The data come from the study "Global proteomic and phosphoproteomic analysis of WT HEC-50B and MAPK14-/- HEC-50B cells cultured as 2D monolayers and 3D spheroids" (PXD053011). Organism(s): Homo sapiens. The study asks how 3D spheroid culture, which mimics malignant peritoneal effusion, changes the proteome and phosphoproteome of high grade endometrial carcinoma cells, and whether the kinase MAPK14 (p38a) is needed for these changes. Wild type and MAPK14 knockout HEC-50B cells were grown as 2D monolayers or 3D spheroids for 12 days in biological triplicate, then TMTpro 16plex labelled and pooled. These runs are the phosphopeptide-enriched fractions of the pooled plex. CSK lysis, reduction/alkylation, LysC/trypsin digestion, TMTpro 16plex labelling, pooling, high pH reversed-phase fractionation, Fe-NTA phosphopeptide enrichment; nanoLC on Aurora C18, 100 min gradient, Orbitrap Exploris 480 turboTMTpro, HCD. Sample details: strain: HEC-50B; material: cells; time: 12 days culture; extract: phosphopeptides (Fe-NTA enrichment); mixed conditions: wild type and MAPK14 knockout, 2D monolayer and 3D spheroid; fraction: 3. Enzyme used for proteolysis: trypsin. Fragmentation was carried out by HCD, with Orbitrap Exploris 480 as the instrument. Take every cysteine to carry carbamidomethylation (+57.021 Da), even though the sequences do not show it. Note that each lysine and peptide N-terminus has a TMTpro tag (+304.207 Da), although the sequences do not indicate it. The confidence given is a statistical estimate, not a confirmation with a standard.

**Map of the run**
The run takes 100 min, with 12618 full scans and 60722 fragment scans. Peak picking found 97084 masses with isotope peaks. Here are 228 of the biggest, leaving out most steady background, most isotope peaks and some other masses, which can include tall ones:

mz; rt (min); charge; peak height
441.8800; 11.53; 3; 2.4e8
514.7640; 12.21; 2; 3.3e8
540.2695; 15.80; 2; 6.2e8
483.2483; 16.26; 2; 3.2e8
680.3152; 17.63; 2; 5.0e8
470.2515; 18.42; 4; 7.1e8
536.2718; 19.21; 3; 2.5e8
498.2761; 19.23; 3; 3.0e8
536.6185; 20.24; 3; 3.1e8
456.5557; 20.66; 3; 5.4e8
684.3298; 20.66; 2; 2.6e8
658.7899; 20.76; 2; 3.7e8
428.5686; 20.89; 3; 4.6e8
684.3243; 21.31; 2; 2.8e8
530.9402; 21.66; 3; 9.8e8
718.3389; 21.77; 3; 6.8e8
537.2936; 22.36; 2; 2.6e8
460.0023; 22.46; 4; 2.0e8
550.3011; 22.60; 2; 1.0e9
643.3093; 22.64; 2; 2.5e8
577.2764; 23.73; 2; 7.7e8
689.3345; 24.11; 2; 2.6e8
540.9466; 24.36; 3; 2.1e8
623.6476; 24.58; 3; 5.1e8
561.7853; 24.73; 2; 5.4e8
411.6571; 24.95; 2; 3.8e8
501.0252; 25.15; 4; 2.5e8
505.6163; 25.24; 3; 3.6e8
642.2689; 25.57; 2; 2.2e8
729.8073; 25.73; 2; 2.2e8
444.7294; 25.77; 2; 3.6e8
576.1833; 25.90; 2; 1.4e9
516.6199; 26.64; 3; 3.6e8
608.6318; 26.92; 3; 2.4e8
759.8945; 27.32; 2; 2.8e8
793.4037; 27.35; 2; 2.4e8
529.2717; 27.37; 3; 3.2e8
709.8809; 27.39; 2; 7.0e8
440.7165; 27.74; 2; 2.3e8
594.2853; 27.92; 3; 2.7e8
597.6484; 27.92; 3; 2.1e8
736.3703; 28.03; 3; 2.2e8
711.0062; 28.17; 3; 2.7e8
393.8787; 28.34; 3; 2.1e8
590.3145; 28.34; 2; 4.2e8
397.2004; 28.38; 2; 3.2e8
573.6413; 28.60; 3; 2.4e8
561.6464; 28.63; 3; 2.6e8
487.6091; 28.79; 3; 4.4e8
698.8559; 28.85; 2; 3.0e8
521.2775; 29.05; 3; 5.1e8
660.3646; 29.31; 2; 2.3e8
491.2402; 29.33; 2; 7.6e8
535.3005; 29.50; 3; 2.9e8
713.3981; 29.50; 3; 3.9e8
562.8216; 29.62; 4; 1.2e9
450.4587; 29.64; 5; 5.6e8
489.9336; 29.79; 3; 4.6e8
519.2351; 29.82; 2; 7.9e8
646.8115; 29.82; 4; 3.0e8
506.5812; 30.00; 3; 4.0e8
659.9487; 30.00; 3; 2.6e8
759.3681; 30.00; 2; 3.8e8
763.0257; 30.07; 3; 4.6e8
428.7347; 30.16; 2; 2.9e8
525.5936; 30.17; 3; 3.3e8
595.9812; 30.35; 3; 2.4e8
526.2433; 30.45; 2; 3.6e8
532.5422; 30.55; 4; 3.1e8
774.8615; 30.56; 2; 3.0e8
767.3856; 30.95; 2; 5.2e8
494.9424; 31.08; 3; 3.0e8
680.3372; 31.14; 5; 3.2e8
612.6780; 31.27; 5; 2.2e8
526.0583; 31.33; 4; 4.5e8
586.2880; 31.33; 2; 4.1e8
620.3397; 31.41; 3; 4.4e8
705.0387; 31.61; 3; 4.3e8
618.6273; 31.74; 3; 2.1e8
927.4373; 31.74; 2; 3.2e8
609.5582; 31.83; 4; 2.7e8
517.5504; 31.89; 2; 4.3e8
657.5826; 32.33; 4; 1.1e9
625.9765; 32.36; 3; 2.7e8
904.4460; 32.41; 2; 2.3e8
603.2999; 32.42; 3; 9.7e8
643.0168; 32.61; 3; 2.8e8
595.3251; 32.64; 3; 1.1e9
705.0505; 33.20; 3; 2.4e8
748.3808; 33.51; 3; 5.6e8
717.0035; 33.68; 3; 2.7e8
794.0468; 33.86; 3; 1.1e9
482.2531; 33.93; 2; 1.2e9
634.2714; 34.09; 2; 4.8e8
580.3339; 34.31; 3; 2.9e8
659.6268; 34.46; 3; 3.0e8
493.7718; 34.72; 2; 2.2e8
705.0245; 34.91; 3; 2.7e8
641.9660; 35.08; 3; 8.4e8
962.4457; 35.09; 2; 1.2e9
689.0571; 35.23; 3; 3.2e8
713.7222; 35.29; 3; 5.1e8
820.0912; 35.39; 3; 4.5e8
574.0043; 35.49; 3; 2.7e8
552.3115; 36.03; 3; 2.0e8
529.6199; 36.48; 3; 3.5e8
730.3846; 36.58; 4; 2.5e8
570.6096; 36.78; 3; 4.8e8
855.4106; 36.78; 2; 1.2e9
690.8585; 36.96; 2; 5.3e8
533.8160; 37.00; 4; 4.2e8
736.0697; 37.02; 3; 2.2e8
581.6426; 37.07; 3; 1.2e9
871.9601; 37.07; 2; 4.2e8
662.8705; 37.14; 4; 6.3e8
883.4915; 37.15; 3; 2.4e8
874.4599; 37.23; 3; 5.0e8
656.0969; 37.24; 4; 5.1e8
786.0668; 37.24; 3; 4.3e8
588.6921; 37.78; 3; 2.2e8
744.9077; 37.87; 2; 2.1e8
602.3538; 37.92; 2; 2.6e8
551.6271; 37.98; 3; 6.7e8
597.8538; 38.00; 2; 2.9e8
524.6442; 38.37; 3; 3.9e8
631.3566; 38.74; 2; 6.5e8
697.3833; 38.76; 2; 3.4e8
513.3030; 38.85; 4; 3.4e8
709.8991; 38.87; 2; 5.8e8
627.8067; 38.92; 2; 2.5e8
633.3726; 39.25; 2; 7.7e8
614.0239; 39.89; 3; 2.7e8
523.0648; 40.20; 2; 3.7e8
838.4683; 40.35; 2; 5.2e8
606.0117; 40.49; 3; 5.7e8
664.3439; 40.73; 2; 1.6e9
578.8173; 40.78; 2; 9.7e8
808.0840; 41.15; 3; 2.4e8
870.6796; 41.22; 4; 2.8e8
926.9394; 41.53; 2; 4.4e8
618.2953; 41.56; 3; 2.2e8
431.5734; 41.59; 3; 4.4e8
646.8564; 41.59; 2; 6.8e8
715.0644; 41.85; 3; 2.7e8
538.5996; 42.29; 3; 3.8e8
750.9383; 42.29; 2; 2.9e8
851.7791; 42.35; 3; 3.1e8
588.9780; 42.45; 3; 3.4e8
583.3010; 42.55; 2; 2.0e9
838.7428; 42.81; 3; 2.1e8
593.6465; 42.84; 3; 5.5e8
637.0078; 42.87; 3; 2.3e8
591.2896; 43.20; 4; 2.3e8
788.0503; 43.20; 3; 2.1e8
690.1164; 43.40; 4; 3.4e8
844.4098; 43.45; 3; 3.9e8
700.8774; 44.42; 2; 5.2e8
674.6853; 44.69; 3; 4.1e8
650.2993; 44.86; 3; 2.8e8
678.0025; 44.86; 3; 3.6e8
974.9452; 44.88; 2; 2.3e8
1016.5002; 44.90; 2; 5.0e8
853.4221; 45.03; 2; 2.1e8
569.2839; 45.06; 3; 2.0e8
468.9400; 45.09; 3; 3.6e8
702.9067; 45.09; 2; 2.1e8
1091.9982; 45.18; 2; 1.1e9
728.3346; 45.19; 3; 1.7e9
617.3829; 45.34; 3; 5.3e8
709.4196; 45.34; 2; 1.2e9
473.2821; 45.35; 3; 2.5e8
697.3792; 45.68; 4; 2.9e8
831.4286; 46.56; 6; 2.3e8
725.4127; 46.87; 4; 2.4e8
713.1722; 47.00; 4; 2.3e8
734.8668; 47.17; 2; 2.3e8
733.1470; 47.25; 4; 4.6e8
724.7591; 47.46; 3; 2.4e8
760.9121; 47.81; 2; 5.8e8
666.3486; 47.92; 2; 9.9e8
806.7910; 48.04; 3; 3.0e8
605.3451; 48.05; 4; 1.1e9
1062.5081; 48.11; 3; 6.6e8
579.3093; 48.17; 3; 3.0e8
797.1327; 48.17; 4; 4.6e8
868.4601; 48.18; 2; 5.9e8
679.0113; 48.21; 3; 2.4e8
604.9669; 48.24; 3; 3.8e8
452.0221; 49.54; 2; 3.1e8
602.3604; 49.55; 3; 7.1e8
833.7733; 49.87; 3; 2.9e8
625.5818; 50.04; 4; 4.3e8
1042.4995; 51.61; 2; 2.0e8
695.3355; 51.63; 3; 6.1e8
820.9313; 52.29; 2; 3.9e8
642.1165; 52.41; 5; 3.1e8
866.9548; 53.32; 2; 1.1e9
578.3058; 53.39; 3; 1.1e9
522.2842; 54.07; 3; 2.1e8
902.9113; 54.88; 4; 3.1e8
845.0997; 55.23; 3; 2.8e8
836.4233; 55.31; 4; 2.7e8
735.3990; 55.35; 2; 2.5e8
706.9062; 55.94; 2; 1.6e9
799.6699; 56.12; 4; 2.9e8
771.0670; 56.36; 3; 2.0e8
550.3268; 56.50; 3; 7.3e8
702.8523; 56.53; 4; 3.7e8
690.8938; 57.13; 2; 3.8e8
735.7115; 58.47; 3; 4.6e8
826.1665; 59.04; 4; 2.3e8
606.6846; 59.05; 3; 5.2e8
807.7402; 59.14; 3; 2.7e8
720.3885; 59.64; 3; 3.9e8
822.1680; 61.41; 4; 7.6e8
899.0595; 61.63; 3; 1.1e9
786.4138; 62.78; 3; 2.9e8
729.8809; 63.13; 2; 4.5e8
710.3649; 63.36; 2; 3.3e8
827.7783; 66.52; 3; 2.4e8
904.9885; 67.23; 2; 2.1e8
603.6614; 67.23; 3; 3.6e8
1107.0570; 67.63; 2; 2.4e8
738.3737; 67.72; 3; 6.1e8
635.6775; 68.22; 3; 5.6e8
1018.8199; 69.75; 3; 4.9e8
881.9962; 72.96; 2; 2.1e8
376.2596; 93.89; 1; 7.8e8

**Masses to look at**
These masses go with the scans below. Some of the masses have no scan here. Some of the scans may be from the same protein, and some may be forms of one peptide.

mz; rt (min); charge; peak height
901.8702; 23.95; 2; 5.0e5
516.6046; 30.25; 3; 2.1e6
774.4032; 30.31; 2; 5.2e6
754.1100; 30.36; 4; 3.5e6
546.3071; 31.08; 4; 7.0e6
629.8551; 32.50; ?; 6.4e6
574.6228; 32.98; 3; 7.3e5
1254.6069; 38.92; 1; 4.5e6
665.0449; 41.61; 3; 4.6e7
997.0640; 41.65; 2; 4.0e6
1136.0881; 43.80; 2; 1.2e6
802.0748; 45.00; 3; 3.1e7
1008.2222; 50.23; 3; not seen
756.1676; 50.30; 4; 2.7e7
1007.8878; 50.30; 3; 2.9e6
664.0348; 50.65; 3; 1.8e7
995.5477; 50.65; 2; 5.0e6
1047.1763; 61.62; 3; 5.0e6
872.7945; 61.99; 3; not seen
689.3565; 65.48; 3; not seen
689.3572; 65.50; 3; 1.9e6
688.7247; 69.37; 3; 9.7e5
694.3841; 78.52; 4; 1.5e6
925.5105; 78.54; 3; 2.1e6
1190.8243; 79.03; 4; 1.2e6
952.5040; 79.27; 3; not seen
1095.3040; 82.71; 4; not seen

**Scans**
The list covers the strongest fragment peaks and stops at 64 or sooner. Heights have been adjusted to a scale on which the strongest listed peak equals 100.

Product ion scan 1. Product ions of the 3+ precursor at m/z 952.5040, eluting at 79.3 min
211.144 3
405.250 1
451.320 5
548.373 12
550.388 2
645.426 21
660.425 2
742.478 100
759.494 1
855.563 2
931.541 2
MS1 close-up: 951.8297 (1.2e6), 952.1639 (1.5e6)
What it could be:
1) EILVGDVGQTVDDPY(+79.97)ATFVK selected as M+1 (prob. 45%)
2) EILVGDVGQTVDDPYAT(+79.97)FVK selected as M+1 (prob. 25%)
3) EILVGDVGQT(+79.97)VDDPYATFVK selected as M+1 (prob. 15%)
Positional isomers that this scan does not fully resolve.
From: Cofilin-1 (CFL1, P23528)
Peak assignments (best match):
y1 451.32
y2 550.39
b3 660.43
b4 759.49
b6 931.54

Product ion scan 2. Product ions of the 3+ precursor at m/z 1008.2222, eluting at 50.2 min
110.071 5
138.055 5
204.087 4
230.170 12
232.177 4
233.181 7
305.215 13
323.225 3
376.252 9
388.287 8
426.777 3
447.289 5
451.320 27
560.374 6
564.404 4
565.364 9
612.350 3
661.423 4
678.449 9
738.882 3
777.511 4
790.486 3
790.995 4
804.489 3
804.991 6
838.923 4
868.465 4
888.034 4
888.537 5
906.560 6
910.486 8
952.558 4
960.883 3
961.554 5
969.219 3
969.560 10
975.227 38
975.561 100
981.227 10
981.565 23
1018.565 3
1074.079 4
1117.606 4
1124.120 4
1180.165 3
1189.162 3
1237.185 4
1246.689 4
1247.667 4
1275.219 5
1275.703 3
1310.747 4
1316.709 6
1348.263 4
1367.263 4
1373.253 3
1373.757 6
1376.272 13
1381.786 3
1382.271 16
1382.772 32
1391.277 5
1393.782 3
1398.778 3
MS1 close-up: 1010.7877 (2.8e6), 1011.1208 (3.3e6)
What it could be:
1) AAITETQRKPS(+79.97)EDEVLNK selected as M+1 (prob. 95%)
From: EH domain-binding protein 1 (EHBP1, Q8NDI1)
Peak assignments:
tag ion 305.22
b1 376.25
b2 447.29
y1 451.32
b3 560.37
y2 565.36
b4 661.42
y3 678.45
y4 777.51
b9(2+) 804.49
b9(2+) isotope 804.99
y5 906.56
parent-H3PO4(3+) 975.23
parent-H3PO4(3+) isotope 975.56
b14-H3PO4(2+) 1074.08
b16-H3PO4(2+) 1180.17
b17-H3PO4(2+) 1237.19
y9-H3PO4 1316.71

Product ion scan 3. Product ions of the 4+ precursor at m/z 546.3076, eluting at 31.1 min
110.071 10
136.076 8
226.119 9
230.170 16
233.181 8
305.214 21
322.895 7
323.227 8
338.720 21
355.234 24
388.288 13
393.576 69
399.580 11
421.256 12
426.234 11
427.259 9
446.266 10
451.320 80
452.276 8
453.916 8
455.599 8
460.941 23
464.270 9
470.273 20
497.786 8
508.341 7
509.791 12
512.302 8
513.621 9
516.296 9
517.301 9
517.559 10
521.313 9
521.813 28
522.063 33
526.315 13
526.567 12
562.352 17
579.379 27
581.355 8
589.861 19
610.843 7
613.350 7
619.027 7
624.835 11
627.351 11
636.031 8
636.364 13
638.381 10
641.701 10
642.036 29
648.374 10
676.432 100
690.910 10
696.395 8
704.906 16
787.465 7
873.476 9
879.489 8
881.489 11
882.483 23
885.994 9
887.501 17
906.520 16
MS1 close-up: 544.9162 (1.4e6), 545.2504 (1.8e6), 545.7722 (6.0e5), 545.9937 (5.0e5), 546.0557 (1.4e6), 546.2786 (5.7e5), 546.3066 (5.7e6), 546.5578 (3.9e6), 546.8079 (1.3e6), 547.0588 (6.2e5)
What it could be:
1) RTKS(+79.97)DTEPQK (prob. 55%)
2) RT(+79.97)KSDTEPQK (prob. 30%)
Positional isomers that this scan does not fully resolve.
From: EH domain-binding protein 1 (EHBP1, Q8NDI1)
Peak assignments (best match):
tag ion 305.21
y3(2+) 338.72
b5(3+) 426.23
y1 451.32
parent-H3PO4(4+) 521.81
parent-H3PO4(4+) isotope 522.06
y2-NH3 562.35
y2 579.38
b5-H3PO4(2+) 589.86
y3 676.43
b7-H3PO4(2+) 704.91
y4-H2O 787.47
y5 906.52

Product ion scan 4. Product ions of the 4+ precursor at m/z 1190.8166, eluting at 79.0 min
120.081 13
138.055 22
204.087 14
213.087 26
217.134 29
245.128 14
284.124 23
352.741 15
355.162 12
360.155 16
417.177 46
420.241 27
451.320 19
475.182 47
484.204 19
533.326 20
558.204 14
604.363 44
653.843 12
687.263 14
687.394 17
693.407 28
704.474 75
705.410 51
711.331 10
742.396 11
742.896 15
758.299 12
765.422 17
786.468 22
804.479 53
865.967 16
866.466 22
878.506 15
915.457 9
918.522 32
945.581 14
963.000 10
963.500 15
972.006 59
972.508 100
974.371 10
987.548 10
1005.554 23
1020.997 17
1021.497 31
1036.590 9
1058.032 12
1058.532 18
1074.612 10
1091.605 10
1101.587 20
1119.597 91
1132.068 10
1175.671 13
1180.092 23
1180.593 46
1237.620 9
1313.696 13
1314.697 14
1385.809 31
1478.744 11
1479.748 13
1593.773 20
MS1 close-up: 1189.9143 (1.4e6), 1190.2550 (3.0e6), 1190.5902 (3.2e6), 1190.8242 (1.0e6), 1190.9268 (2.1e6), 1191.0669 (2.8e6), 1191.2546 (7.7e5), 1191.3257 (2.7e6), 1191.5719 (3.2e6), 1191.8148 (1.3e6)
What it could be:
1) DLATVNSNPFDDPDAAELNPFGDPDSEEPITETAS(+79.97)PRK (prob. 95%)
From: EH domain-binding protein 1 (EHBP1, Q8NDI1)
Peak assignments:
Imm-F 120.08
DP internal 213.09
PF-CO internal 217.13
PF internal 245.13
PDA internal 284.12
y3(2+) 352.74
PDAA internal 355.16
PFD internal 360.16
PFGD internal 417.18
b1 420.24
y1 451.32
PFDD internal 475.18
PDAAE internal 484.20
b2 533.33
PDSEE internal 558.20
b3 604.36
PFDDPD internal 687.26
b4-H2O 687.39
y10-H3PO4(2+) 693.41
y3 704.47
b4 705.41
y10(2+) 742.40
y10(2+) isotope 742.90
b5-H2O 786.47
b5 804.48
y13-H3PO4(2+) 865.97
y13-H3PO4(2+) isotope 866.47
b6 918.52
y6-H3PO4 945.58
y15-H3PO4(2+) 972.01
y15-H3PO4(2+) isotope 972.51
b7-H2O 987.55
b7 1005.55
y15(2+) 1021.00
y15(2+) isotope 1021.50
y17-H3PO4(2+) 1058.03
y17-H3PO4(2+) isotope 1058.53
a8 1091.61
b8-H2O 1101.59
b8 1119.60
y8-H3PO4 1175.67
y19-H3PO4(2+) 1180.09
y19-H3PO4(2+) isotope 1180.59
y10-H3PO4 1385.81
b11 1478.74
b11 isotope 1479.75
b12 1593.77

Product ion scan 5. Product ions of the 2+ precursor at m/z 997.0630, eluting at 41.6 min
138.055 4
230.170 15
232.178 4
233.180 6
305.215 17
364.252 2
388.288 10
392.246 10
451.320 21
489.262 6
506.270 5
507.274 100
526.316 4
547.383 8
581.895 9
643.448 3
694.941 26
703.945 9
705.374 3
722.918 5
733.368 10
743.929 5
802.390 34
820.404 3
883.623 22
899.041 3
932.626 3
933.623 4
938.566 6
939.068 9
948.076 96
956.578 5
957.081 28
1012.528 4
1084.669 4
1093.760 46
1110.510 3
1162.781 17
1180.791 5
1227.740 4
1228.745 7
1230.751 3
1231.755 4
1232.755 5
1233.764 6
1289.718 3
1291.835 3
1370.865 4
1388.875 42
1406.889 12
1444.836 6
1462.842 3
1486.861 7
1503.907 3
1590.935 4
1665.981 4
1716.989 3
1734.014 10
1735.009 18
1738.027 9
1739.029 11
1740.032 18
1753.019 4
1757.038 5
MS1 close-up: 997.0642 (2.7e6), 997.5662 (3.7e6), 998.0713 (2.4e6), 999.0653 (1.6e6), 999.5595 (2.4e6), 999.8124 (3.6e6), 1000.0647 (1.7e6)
What it could be:
1) SDPES(+79.97)PIKK (prob. 99%)
From: EH domain-binding protein 1 (EHBP1, Q8NDI1)
Peak assignments:
tag ion 305.22
a1 364.25
b1 392.25
y1 451.32
b2-H2O 489.26
b2 507.27
y4(2+) 547.38
y5-H3PO4(2+) 581.90
PIK internal 643.45
y7-H3PO4(2+) 694.94
a4 705.37
b8-H3PO4(2+) 722.92
b4 733.37
y7(2+) 743.93
b5-H3PO4 802.39
y2 883.62
parent-H3PO4(2+) 948.08
b7-H3PO4 1012.53
y4 1093.76
b7 1110.51
y5-H3PO4 1162.78
y6-H3PO4 1291.84
y7-H3PO4 1388.88
b8-H3PO4 1444.84
y7 1486.86
y8-H3PO4 1503.91

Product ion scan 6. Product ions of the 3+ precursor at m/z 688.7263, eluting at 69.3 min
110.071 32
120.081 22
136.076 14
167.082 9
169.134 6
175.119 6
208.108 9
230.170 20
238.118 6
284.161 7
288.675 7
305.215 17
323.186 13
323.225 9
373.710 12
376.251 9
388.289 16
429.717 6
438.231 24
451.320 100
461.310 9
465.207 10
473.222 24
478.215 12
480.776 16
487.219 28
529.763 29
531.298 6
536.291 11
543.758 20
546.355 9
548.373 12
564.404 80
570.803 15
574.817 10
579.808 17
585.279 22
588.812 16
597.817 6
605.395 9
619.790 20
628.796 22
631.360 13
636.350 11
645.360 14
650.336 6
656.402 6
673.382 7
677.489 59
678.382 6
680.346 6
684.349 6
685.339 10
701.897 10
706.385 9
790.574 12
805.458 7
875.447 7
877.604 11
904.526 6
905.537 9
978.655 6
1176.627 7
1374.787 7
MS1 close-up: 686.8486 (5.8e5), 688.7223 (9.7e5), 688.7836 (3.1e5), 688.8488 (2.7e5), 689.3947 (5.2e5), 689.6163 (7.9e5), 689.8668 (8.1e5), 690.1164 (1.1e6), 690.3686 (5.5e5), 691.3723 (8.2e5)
What it could be:
1) RDS(+79.97)TEITSILLK (prob. 98%)
From: E3 ubiquitin-protein ligase HACE1 (HACE1, Q8IYU2)
Peak assignments:
b2(2+) 288.68
tag ion 305.22
b3-H3PO4(2+) 323.19
b4-H3PO4(2+) 373.71
b5-H3PO4(2+) 438.23
y1 451.32
b1 461.31
b5-H2O(2+) 478.22
b5(2+) 487.22
b6(2+) 543.76
y2 564.40
b7-H2O(2+) 585.28
b8-H3PO4(2+) 588.81
b8-H2O(2+) 628.80
b3-H3PO4 645.36
y3 677.49
b9-H2O(2+) 685.34
b10-H3PO4(2+) 701.90
y4 790.57
b5-H3PO4 875.45
y5 877.60
y6 978.66
b8-H3PO4 1176.63

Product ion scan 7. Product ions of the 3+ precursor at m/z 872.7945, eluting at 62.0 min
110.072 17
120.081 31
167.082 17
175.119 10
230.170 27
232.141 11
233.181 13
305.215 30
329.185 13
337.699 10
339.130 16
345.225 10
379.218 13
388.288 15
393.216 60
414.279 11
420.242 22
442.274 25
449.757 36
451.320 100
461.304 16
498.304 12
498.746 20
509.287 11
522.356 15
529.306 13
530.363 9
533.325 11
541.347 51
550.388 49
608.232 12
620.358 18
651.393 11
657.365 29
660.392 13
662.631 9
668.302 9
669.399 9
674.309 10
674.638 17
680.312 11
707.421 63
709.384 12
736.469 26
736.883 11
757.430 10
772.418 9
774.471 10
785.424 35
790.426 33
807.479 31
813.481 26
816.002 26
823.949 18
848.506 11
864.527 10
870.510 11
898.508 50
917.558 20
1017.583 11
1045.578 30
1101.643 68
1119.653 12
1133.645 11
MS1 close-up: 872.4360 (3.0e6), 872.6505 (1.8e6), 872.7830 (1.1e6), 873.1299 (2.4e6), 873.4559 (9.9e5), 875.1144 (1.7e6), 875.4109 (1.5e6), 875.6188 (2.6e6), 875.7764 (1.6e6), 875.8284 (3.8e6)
What it could be:
1) DLSTS(+79.97)PKPSPIPS(+79.97)PVLGR (prob. 85%)
2) DLST(+79.97)SPKPSPIPS(+79.97)PVLGR (prob. 15%)
Positional isomers that this scan does not fully resolve.
From: EH domain-binding protein 1 (EHBP1, Q8NDI1)
Peak assignments (best match):
y1 175.12
y2 232.14
tag ion 305.22
y3 345.23
b1 420.24
b2 533.33
y5 541.35
b3 620.36
b7-H3PO4(2+) 660.39
y7-H3PO4 707.42
b7(2+) 709.38
b5-H3PO4 790.43
y13-H3PO4(2+) 816.00
y9-H3PO4 917.56
y11-H3PO4 1101.64

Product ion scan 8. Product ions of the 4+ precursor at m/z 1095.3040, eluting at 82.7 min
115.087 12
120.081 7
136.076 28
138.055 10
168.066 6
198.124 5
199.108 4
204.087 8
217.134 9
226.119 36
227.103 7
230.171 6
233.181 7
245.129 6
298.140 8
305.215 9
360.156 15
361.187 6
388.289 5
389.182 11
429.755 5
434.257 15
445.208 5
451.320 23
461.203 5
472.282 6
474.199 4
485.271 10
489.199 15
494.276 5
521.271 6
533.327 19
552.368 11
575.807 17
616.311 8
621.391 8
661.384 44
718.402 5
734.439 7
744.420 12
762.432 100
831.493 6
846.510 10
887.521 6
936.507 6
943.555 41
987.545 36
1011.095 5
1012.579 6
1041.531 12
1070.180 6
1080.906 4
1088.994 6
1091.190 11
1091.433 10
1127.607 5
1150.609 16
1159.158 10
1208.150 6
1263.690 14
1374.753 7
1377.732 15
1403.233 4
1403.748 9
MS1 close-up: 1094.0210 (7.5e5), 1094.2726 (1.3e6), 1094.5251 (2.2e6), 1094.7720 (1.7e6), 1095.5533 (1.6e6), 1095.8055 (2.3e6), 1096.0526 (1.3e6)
What it could be:
1) EVQTPQYLNPFDEPEAFVTIKDS(+79.97)PPQS(+79.97)TK (prob. 90%)
2) EVQTPQYLNPFDEPEAFVT(+79.97)IKDSPPQS(+79.97)TK (prob. 5%)
Positional isomers that this scan does not fully resolve.
From: EH domain-binding protein 1 (EHBP1, Q8NDI1)
Peak assignments (best match):
Imm-F 120.08
Imm-Y 136.08
PQ-CO internal 198.12
TP internal 199.11
PF-CO internal 217.13
PQ internal 226.12
EP internal 227.10
PF internal 245.13
PEA internal 298.14
tag ion 305.22
PFD internal 360.16
PQY internal 389.18
b1 434.26
PEAF internal 445.21
y1 451.32
y6-H3PO4(2+) 472.28
NPFD internal 474.20
PFDE internal 489.20
y6(2+) 521.27
b2 533.33
y2 552.37
PQYLN internal 616.31
y3-H3PO4 621.39
b3 661.38
a4 734.44
b4-H2O 744.42
b4 762.43
y11-H3PO4(2+) 936.51
y6-H3PO4 943.56
b6 987.55
y6 1041.53
b7 1150.61
y16-H3PO4(2+) 1208.15
b8 1263.69
b9 1377.73

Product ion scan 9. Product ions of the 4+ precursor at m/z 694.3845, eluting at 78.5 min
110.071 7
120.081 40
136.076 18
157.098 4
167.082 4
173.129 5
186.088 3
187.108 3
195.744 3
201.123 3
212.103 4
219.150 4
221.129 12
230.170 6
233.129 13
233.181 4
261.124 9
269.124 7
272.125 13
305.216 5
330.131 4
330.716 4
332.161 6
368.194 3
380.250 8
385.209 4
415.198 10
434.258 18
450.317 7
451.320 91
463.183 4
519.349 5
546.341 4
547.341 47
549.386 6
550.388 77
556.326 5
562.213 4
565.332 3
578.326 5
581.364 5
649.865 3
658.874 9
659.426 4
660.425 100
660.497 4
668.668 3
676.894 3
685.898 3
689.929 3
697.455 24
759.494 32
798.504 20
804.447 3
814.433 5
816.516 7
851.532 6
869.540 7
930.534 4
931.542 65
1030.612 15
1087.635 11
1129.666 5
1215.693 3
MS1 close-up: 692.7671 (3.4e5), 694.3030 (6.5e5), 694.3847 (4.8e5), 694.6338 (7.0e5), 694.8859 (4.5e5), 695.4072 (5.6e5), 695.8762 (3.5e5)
What it could be:
1) EILVGDVGQTVDDPYATFVK (prob. 99%)
From: Cofilin-1 (CFL1, P23528)
Peak assignments:
Imm-F 120.08
Imm-Y 136.08
VG internal 157.10
TV-CO internal 173.13
GQ internal 186.09
TV internal 201.12
PY-CO internal 233.13
PY internal 261.12
VGD internal 272.13
tag ion 305.22
VDD internal 330.13
PYA internal 332.16
LVGD internal 385.21
b1 434.26
y1 451.32
a2 519.35
b2 547.34
y2 550.39
y7-H2O(2+) 556.33
y7(2+) 565.33
b3 660.43
y3 697.46
b4 759.49
y4 798.50
b5 816.52
y5-H2O 851.53
y5 869.54
b6 931.54
b7 1030.61
b8 1087.64
y7 1129.67
b9 1215.69

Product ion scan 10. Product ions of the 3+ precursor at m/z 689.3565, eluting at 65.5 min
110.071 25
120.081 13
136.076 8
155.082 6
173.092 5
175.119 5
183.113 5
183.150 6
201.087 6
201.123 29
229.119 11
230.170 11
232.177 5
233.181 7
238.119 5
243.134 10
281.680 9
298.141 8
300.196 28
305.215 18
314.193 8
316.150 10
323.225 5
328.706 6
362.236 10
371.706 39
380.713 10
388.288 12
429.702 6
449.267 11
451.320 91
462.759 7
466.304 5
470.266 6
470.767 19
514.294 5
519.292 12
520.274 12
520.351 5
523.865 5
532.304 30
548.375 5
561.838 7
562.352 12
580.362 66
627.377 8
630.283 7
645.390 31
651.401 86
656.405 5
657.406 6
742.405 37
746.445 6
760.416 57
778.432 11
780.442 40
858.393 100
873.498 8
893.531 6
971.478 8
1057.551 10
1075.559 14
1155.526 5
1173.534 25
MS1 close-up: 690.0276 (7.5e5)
What it could be:
1) GST(+79.97)LDLSDLEAEK (prob. 95%)
2) GS(+79.97)TLDLSDLEAEK (prob. 5%)
Positional isomers that this scan does not fully resolve.
From: Stearoyl-CoA desaturase (SCD, O00767)
Peak assignments (best match):
EA-CO internal 173.09
LS-H2O internal 183.11
EA internal 201.09
LS internal 201.12
LD internal 229.12
LE internal 243.13
y2-H2O(2+) 281.68
DLS-H2O internal 298.14
tag ion 305.22
DLS internal 316.15
b1 362.24
b2 449.27
y1 451.32
b3-H3PO4 532.30
y2-H2O 562.35
y2 580.36
b3 630.28
b4-H3PO4 645.39
y3 651.40
b5-H3PO4 760.42
y4 780.44
b5 858.39
b6-H3PO4 873.50
y5 893.53
b6 971.48
b8-H3PO4 1075.56
b8-H2O 1155.53
b8 1173.53

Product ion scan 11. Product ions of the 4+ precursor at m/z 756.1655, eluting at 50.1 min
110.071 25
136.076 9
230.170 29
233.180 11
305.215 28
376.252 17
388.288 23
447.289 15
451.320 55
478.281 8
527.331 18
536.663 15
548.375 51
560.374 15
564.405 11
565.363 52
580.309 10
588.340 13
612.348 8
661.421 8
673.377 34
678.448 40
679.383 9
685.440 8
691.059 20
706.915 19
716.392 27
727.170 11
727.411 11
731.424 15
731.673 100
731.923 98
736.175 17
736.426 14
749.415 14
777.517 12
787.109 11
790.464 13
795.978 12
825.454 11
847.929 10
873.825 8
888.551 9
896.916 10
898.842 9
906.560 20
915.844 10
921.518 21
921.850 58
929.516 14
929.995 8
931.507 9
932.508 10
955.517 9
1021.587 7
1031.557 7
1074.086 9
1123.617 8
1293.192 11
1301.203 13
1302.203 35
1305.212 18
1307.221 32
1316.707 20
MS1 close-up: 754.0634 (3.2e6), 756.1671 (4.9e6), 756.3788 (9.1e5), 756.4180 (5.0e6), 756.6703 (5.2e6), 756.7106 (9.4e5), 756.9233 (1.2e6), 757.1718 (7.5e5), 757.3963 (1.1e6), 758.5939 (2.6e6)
What it could be:
1) AAITETQRKPS(+79.97)EDEVLNK (prob. 95%)
From: EH domain-binding protein 1 (EHBP1, Q8NDI1)
Peak assignments:
tag ion 305.22
b1 376.25
b2 447.29
y1 451.32
b9(3+) 536.66
b3 560.37
y2 565.36
b8(2+) 588.34
b4 661.42
y3 678.45
parent-H3PO4(4+) 731.67
parent-H3PO4(4+) isotope 731.92
y4 777.52
b5 790.46
b9-NH3(2+) 795.98
y5-H2O 888.55
y5 906.56
y6 1021.59
b14-H3PO4(2+) 1074.09
b15-H3PO4(2+) 1123.62
y9-H3PO4 1316.71

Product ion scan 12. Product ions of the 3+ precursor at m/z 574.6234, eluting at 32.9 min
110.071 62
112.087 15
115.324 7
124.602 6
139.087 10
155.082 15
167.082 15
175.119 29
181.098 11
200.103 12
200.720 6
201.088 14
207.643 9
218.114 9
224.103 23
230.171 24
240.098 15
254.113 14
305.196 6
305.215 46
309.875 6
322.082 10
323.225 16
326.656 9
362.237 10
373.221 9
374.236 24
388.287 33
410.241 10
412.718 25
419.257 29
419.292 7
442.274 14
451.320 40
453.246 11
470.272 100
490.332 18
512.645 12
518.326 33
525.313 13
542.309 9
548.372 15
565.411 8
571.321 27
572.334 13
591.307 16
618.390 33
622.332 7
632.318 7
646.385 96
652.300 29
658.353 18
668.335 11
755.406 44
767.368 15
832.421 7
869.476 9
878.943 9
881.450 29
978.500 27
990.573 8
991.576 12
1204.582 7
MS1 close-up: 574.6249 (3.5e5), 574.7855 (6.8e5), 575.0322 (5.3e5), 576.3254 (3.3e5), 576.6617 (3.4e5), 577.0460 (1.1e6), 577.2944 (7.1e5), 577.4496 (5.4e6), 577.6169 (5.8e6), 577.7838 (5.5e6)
What it could be:
1) GGVGAPGS(+79.97)PSTPPTR (prob. 99%)
From: Protein phosphatase 1H (PPM1H, Q9ULR3)
Peak assignments:
Imm-R-NH3 112.09
PG internal 155.08
y1 175.12
tag ion 305.22
PGS(+79.97) internal 322.08
b1 362.24
y3 373.22
y8-H3PO4(2+) 412.72
b2 419.26
y4-NH3 453.25
y4 470.27
a3 490.33
b3 518.33
y5 571.32
a5 618.39
b5 646.39
y13(2+) 652.30
y6 658.35
y7 755.41
b8-H3PO4 869.48
y9-H3PO4 881.45
y10-H3PO4 978.50

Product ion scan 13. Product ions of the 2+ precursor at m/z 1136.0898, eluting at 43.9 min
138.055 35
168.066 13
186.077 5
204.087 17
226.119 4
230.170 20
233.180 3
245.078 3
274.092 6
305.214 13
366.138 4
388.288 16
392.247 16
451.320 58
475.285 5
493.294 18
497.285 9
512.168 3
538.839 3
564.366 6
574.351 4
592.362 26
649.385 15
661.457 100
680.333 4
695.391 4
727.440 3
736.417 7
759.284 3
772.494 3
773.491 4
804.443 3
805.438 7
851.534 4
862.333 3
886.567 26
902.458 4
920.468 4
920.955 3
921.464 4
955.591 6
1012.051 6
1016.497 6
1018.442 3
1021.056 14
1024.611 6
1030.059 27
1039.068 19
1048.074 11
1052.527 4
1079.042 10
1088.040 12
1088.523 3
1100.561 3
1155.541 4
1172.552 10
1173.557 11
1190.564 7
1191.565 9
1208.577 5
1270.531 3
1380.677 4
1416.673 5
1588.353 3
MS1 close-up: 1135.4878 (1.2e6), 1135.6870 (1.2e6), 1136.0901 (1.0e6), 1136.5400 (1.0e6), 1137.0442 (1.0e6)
What it could be: no peptide assigned

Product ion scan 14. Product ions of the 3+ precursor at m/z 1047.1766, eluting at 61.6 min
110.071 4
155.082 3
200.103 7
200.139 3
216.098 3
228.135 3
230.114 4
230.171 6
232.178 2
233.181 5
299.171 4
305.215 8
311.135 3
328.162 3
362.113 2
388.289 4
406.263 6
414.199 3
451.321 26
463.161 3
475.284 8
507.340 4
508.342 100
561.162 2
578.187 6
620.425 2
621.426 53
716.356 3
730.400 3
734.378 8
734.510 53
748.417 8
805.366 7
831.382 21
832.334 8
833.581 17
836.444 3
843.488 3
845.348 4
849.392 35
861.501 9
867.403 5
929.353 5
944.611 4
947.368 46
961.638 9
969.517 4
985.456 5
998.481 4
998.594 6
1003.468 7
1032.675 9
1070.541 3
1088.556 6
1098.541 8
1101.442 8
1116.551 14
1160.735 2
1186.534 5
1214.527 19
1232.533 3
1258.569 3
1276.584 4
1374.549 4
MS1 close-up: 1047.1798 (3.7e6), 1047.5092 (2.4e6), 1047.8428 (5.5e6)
What it could be:
1) TS(+79.97)GSDDPGICSNTDSTQAQVLLGK (prob. 55%)
2) TSGS(+79.97)DDPGICSNTDSTQAQVLLGK (prob. 45%)
Positional isomers that this scan does not fully resolve.
From: EH domain-binding protein 1 (EHBP1, Q8NDI1)
Peak assignments (best match):
PG internal 155.08
QA internal 200.10
QV-CO internal 200.14
NT internal 216.10
QV internal 228.14
TQ internal 230.11
AQV internal 299.17
tag ion 305.22
QAQ internal 328.16
CSN internal 362.11
b1 406.26
y1 451.32
CSNT internal 463.16
b2-H3PO4 475.28
y2 508.34
y3 621.43
y4 734.51
b5 832.33
y5 833.58
b6-H3PO4 849.39
b6-H2O 929.35
y6-NH3 944.61
b6 947.37
y6 961.64
b8-H3PO4 1003.47
y7 1032.68
b8 1101.44
b9-H3PO4 1116.55
y8 1160.74
a9 1186.53
b9 1214.53
b10-H3PO4 1276.58
b10 1374.55

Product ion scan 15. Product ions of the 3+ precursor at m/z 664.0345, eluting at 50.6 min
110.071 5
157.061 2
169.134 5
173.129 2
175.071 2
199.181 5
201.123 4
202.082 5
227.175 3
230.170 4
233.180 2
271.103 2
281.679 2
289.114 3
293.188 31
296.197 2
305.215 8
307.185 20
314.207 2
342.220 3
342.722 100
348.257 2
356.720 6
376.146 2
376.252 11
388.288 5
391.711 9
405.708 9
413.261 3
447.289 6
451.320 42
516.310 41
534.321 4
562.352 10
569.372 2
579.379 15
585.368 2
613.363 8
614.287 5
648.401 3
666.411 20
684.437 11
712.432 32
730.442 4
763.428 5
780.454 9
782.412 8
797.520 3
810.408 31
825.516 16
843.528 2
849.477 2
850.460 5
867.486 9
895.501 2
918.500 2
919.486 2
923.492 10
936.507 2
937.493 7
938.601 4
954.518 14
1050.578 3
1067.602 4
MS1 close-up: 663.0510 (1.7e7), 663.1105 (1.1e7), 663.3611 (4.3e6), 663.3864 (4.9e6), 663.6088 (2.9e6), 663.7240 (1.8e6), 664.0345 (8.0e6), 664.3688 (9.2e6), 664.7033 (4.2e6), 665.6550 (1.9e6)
What it could be:
1) AAS(+79.97)PVLLSSNSQK (prob. 99%)
From: ETS domain-containing protein Elk-3 (ELK3, P41970)
Peak assignments:
SS-H2O internal 157.06
LS-CO internal 173.13
SS internal 175.07
LL-CO internal 199.18
LS internal 201.12
SN internal 202.08
LL internal 227.18
SSN-H2O internal 271.10
y2-NH3(2+) 281.68
SSN internal 289.11
LLS-H2O internal 296.20
tag ion 305.22
LLS internal 314.21
a1 348.26
SSNS internal 376.15
b1 376.25
b2 447.29
y1 451.32
b3-H3PO4 516.31
y2-NH3 562.35
y2 579.38
b4-H3PO4 613.36
b3 614.29
y3-H2O 648.40
y3 666.41
b5-H3PO4 712.43
y4-NH3 763.43
y4 780.45
a5 782.41
b5 810.41
b6-H3PO4 825.52
y5-H2O 849.48
y5-NH3 850.46
y5 867.49
a6 895.50
b6 923.49
y6-H2O 936.51
y6-NH3 937.49
b7-H3PO4 938.60
y6 954.52
y7-NH3 1050.58
y7 1067.60

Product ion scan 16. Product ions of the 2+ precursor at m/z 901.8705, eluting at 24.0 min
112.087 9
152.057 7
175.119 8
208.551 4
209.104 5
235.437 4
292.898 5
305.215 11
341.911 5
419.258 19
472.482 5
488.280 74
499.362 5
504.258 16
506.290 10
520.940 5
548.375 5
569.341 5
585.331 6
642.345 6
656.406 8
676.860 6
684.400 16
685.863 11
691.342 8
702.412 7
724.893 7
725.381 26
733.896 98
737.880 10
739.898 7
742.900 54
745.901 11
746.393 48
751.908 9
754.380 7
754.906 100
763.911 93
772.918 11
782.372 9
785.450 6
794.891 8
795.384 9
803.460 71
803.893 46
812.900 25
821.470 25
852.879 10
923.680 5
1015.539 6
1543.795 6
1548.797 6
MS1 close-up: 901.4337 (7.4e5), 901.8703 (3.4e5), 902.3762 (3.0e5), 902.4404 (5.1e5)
What it could be: no reliable match

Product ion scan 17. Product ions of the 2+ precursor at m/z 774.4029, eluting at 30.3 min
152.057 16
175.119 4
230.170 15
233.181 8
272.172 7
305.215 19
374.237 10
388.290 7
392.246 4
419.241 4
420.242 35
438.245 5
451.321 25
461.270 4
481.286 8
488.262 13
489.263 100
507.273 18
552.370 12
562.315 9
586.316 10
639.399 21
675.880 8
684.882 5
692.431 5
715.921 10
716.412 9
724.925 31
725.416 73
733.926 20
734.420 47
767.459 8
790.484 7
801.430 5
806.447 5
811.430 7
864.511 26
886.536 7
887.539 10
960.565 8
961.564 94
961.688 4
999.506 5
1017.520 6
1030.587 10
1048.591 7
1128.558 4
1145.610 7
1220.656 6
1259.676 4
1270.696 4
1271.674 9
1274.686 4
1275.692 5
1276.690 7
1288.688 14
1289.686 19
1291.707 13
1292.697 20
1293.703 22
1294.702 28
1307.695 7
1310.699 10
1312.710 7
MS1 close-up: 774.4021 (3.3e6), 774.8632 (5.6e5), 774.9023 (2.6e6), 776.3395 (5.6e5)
What it could be:
1) DS(+79.97)PPQSTK (prob. 99%)
From: EH domain-binding protein 1 (EHBP1, Q8NDI1)
Peak assignments:
tag ion 305.22
a1 392.25
b1 420.24
y1 451.32
y6(2+) 481.29
b2-H3PO4 489.26
y2 552.37
b3-H3PO4 586.32
y3 639.40
parent-H3PO4(2+) 725.42
y4 767.46
b5-H3PO4 811.43
y5 864.51
y6 961.56
b7-H3PO4 999.51
y7-H3PO4 1030.59
y7 1128.56

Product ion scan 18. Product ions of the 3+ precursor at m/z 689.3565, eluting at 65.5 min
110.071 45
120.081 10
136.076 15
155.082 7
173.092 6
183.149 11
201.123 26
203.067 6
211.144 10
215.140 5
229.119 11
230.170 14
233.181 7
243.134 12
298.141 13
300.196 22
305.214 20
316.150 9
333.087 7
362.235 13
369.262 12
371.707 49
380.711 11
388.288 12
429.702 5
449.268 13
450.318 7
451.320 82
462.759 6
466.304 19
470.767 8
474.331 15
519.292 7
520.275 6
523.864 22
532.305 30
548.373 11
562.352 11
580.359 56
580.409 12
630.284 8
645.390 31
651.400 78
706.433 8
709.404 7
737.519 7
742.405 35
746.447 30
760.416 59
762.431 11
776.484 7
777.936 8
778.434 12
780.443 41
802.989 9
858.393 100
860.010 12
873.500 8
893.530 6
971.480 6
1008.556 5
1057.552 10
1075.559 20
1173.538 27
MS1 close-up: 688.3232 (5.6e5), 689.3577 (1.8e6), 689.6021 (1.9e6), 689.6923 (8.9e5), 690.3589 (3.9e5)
The same precursor as scan 10 and at about the same time. Recurring here: scan 10's b5, b6, b8, y1, y2, y3, y4 and y5.
What it could be:
1) GST(+79.97)LDLSDLEAEK (prob. 95%)
From: Stearoyl-CoA desaturase (SCD, O00767)
Peak assignments:
LS internal 201.12
SD internal 203.07
LE-CO internal 215.14
LD internal 229.12
LE internal 243.13
DLS-H2O internal 298.14
tag ion 305.21
DLS internal 316.15
b1 362.24
b2 449.27
y1 451.32
b3-H3PO4 532.31
y2-H2O 562.35
y2 580.36
b3 630.28
b4-H3PO4 645.39
y3 651.40
b5-H3PO4 760.42
y4-H2O 762.43
y4 780.44
b5 858.39
b6-H3PO4 873.50
y5 893.53
b6 971.48
y6 1008.56
b8-H3PO4 1075.56
b8 1173.54

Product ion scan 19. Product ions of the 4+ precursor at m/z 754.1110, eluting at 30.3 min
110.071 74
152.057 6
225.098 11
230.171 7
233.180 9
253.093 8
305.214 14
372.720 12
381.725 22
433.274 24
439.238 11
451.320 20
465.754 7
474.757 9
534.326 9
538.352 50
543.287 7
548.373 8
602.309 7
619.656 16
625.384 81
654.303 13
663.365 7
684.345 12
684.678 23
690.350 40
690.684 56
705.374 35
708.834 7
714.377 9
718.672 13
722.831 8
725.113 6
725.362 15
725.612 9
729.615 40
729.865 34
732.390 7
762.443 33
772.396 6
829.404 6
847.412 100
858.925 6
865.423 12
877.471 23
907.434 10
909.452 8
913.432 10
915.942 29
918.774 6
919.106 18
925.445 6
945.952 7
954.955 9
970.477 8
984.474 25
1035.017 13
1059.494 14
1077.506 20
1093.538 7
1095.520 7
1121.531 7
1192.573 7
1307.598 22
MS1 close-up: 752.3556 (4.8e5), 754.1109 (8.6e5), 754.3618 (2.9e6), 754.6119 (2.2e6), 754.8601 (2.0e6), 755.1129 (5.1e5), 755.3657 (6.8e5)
What it could be:
1) QTES(+79.97)DPDADRTTLNHADHSSK (prob. 80%)
2) QTESDPDADRT(+79.97)TLNHADHSSK (prob. 10%)
3) QTESDPDADRTT(+79.97)LNHADHSSK (prob. 10%)
Positional isomers that this scan does not fully resolve.
From: EH domain-binding protein 1 (EHBP1, Q8NDI1)
Peak assignments (best match):
Imm-H 110.07
HS internal 225.10
DH internal 253.09
tag ion 305.21
y4-H2O(2+) 372.72
y4(2+) 381.73
b1 433.27
y5(2+) 439.24
y1 451.32
y6-H2O(2+) 465.75
y6(2+) 474.76
b2 534.33
y2 538.35
y7(2+) 543.29
y14(3+) 619.66
y3 625.38
b3 663.37
y16(3+) 690.35
y16(3+) isotope 690.68
parent-H3PO4(4+) 729.62
parent-H3PO4(4+) isotope 729.87
b4-H3PO4 732.39
y4 762.44
b5-H3PO4 847.41
b13-H3PO4(2+) 858.93
y5 877.47
b14-H3PO4(2+) 915.94
b15-H3PO4(2+) 984.47
y16(2+) 1035.02
b7-H3PO4 1059.49
b17-H3PO4(2+) 1077.51

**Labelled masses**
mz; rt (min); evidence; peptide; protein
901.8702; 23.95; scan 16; unlabelled; -
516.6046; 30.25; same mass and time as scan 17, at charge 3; DS(+79.97)PPQSTK; EHBP1
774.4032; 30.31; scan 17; DS(+79.97)PPQSTK; EHBP1
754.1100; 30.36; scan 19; QTES(+79.97)DPDADRTTLNHADHSSK (site uncertain); EHBP1
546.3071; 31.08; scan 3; RTKS(+79.97)DTEPQK (site uncertain); EHBP1
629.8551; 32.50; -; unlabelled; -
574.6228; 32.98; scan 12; GGVGAPGS(+79.97)PSTPPTR; PPM1H
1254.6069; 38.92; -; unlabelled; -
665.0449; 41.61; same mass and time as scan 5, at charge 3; SDPES(+79.97)PIKK; EHBP1
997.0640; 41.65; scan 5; SDPES(+79.97)PIKK; EHBP1
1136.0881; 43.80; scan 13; unlabelled; -
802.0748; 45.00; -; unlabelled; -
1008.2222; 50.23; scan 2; AAITETQRKPS(+79.97)EDEVLNK selected as M+1; EHBP1
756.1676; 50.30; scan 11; AAITETQRKPS(+79.97)EDEVLNK; EHBP1
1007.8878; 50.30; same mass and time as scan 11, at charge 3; AAITETQRKPS(+79.97)EDEVLNK; EHBP1
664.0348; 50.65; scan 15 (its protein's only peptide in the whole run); AAS(+79.97)PVLLSSNSQK; ELK3 (rests on one peptide)
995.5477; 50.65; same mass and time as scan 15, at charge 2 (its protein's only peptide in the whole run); AAS(+79.97)PVLLSSNSQK; ELK3 (rests on one peptide)
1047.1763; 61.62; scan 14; TS(+79.97)GSDDPGICSNTDSTQAQVLLGK (site uncertain); EHBP1
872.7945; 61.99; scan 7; DLSTS(+79.97)PKPSPIPS(+79.97)PVLGR (site uncertain); EHBP1
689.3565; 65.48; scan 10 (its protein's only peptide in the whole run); GST(+79.97)LDLSDLEAEK (site uncertain); SCD (rests on one peptide)
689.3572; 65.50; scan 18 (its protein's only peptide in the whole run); GST(+79.97)LDLSDLEAEK; SCD (rests on one peptide)
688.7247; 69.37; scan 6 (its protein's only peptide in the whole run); RDS(+79.97)TEITSILLK; HACE1 (rests on one peptide)
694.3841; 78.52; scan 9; EILVGDVGQTVDDPYATFVK; CFL1
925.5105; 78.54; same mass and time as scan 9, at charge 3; EILVGDVGQTVDDPYATFVK; CFL1
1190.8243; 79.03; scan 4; DLATVNSNPFDDPDAAELNPFGDPDSEEPITETAS(+79.97)PRK; EHBP1
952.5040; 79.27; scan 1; EILVGDVGQTVDDPY(+79.97)ATFVK selected as M+1 (site uncertain); CFL1
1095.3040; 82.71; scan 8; EVQTPQYLNPFDEPEAFVTIKDS(+79.97)PPQS(+79.97)TK (site uncertain); EHBP1

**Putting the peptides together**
- Scans 2, 3, 4, 5, 7, 8, 11, 14, 17 and 19: 9 peptides of EH domain-binding protein 1 (EHBP1, Q8NDI1). These scans cover residues 261-298, 313-341, 424-441, 646-655, 663-686, 747-755, 784-804 and 1048-1065 of its 1231 residues.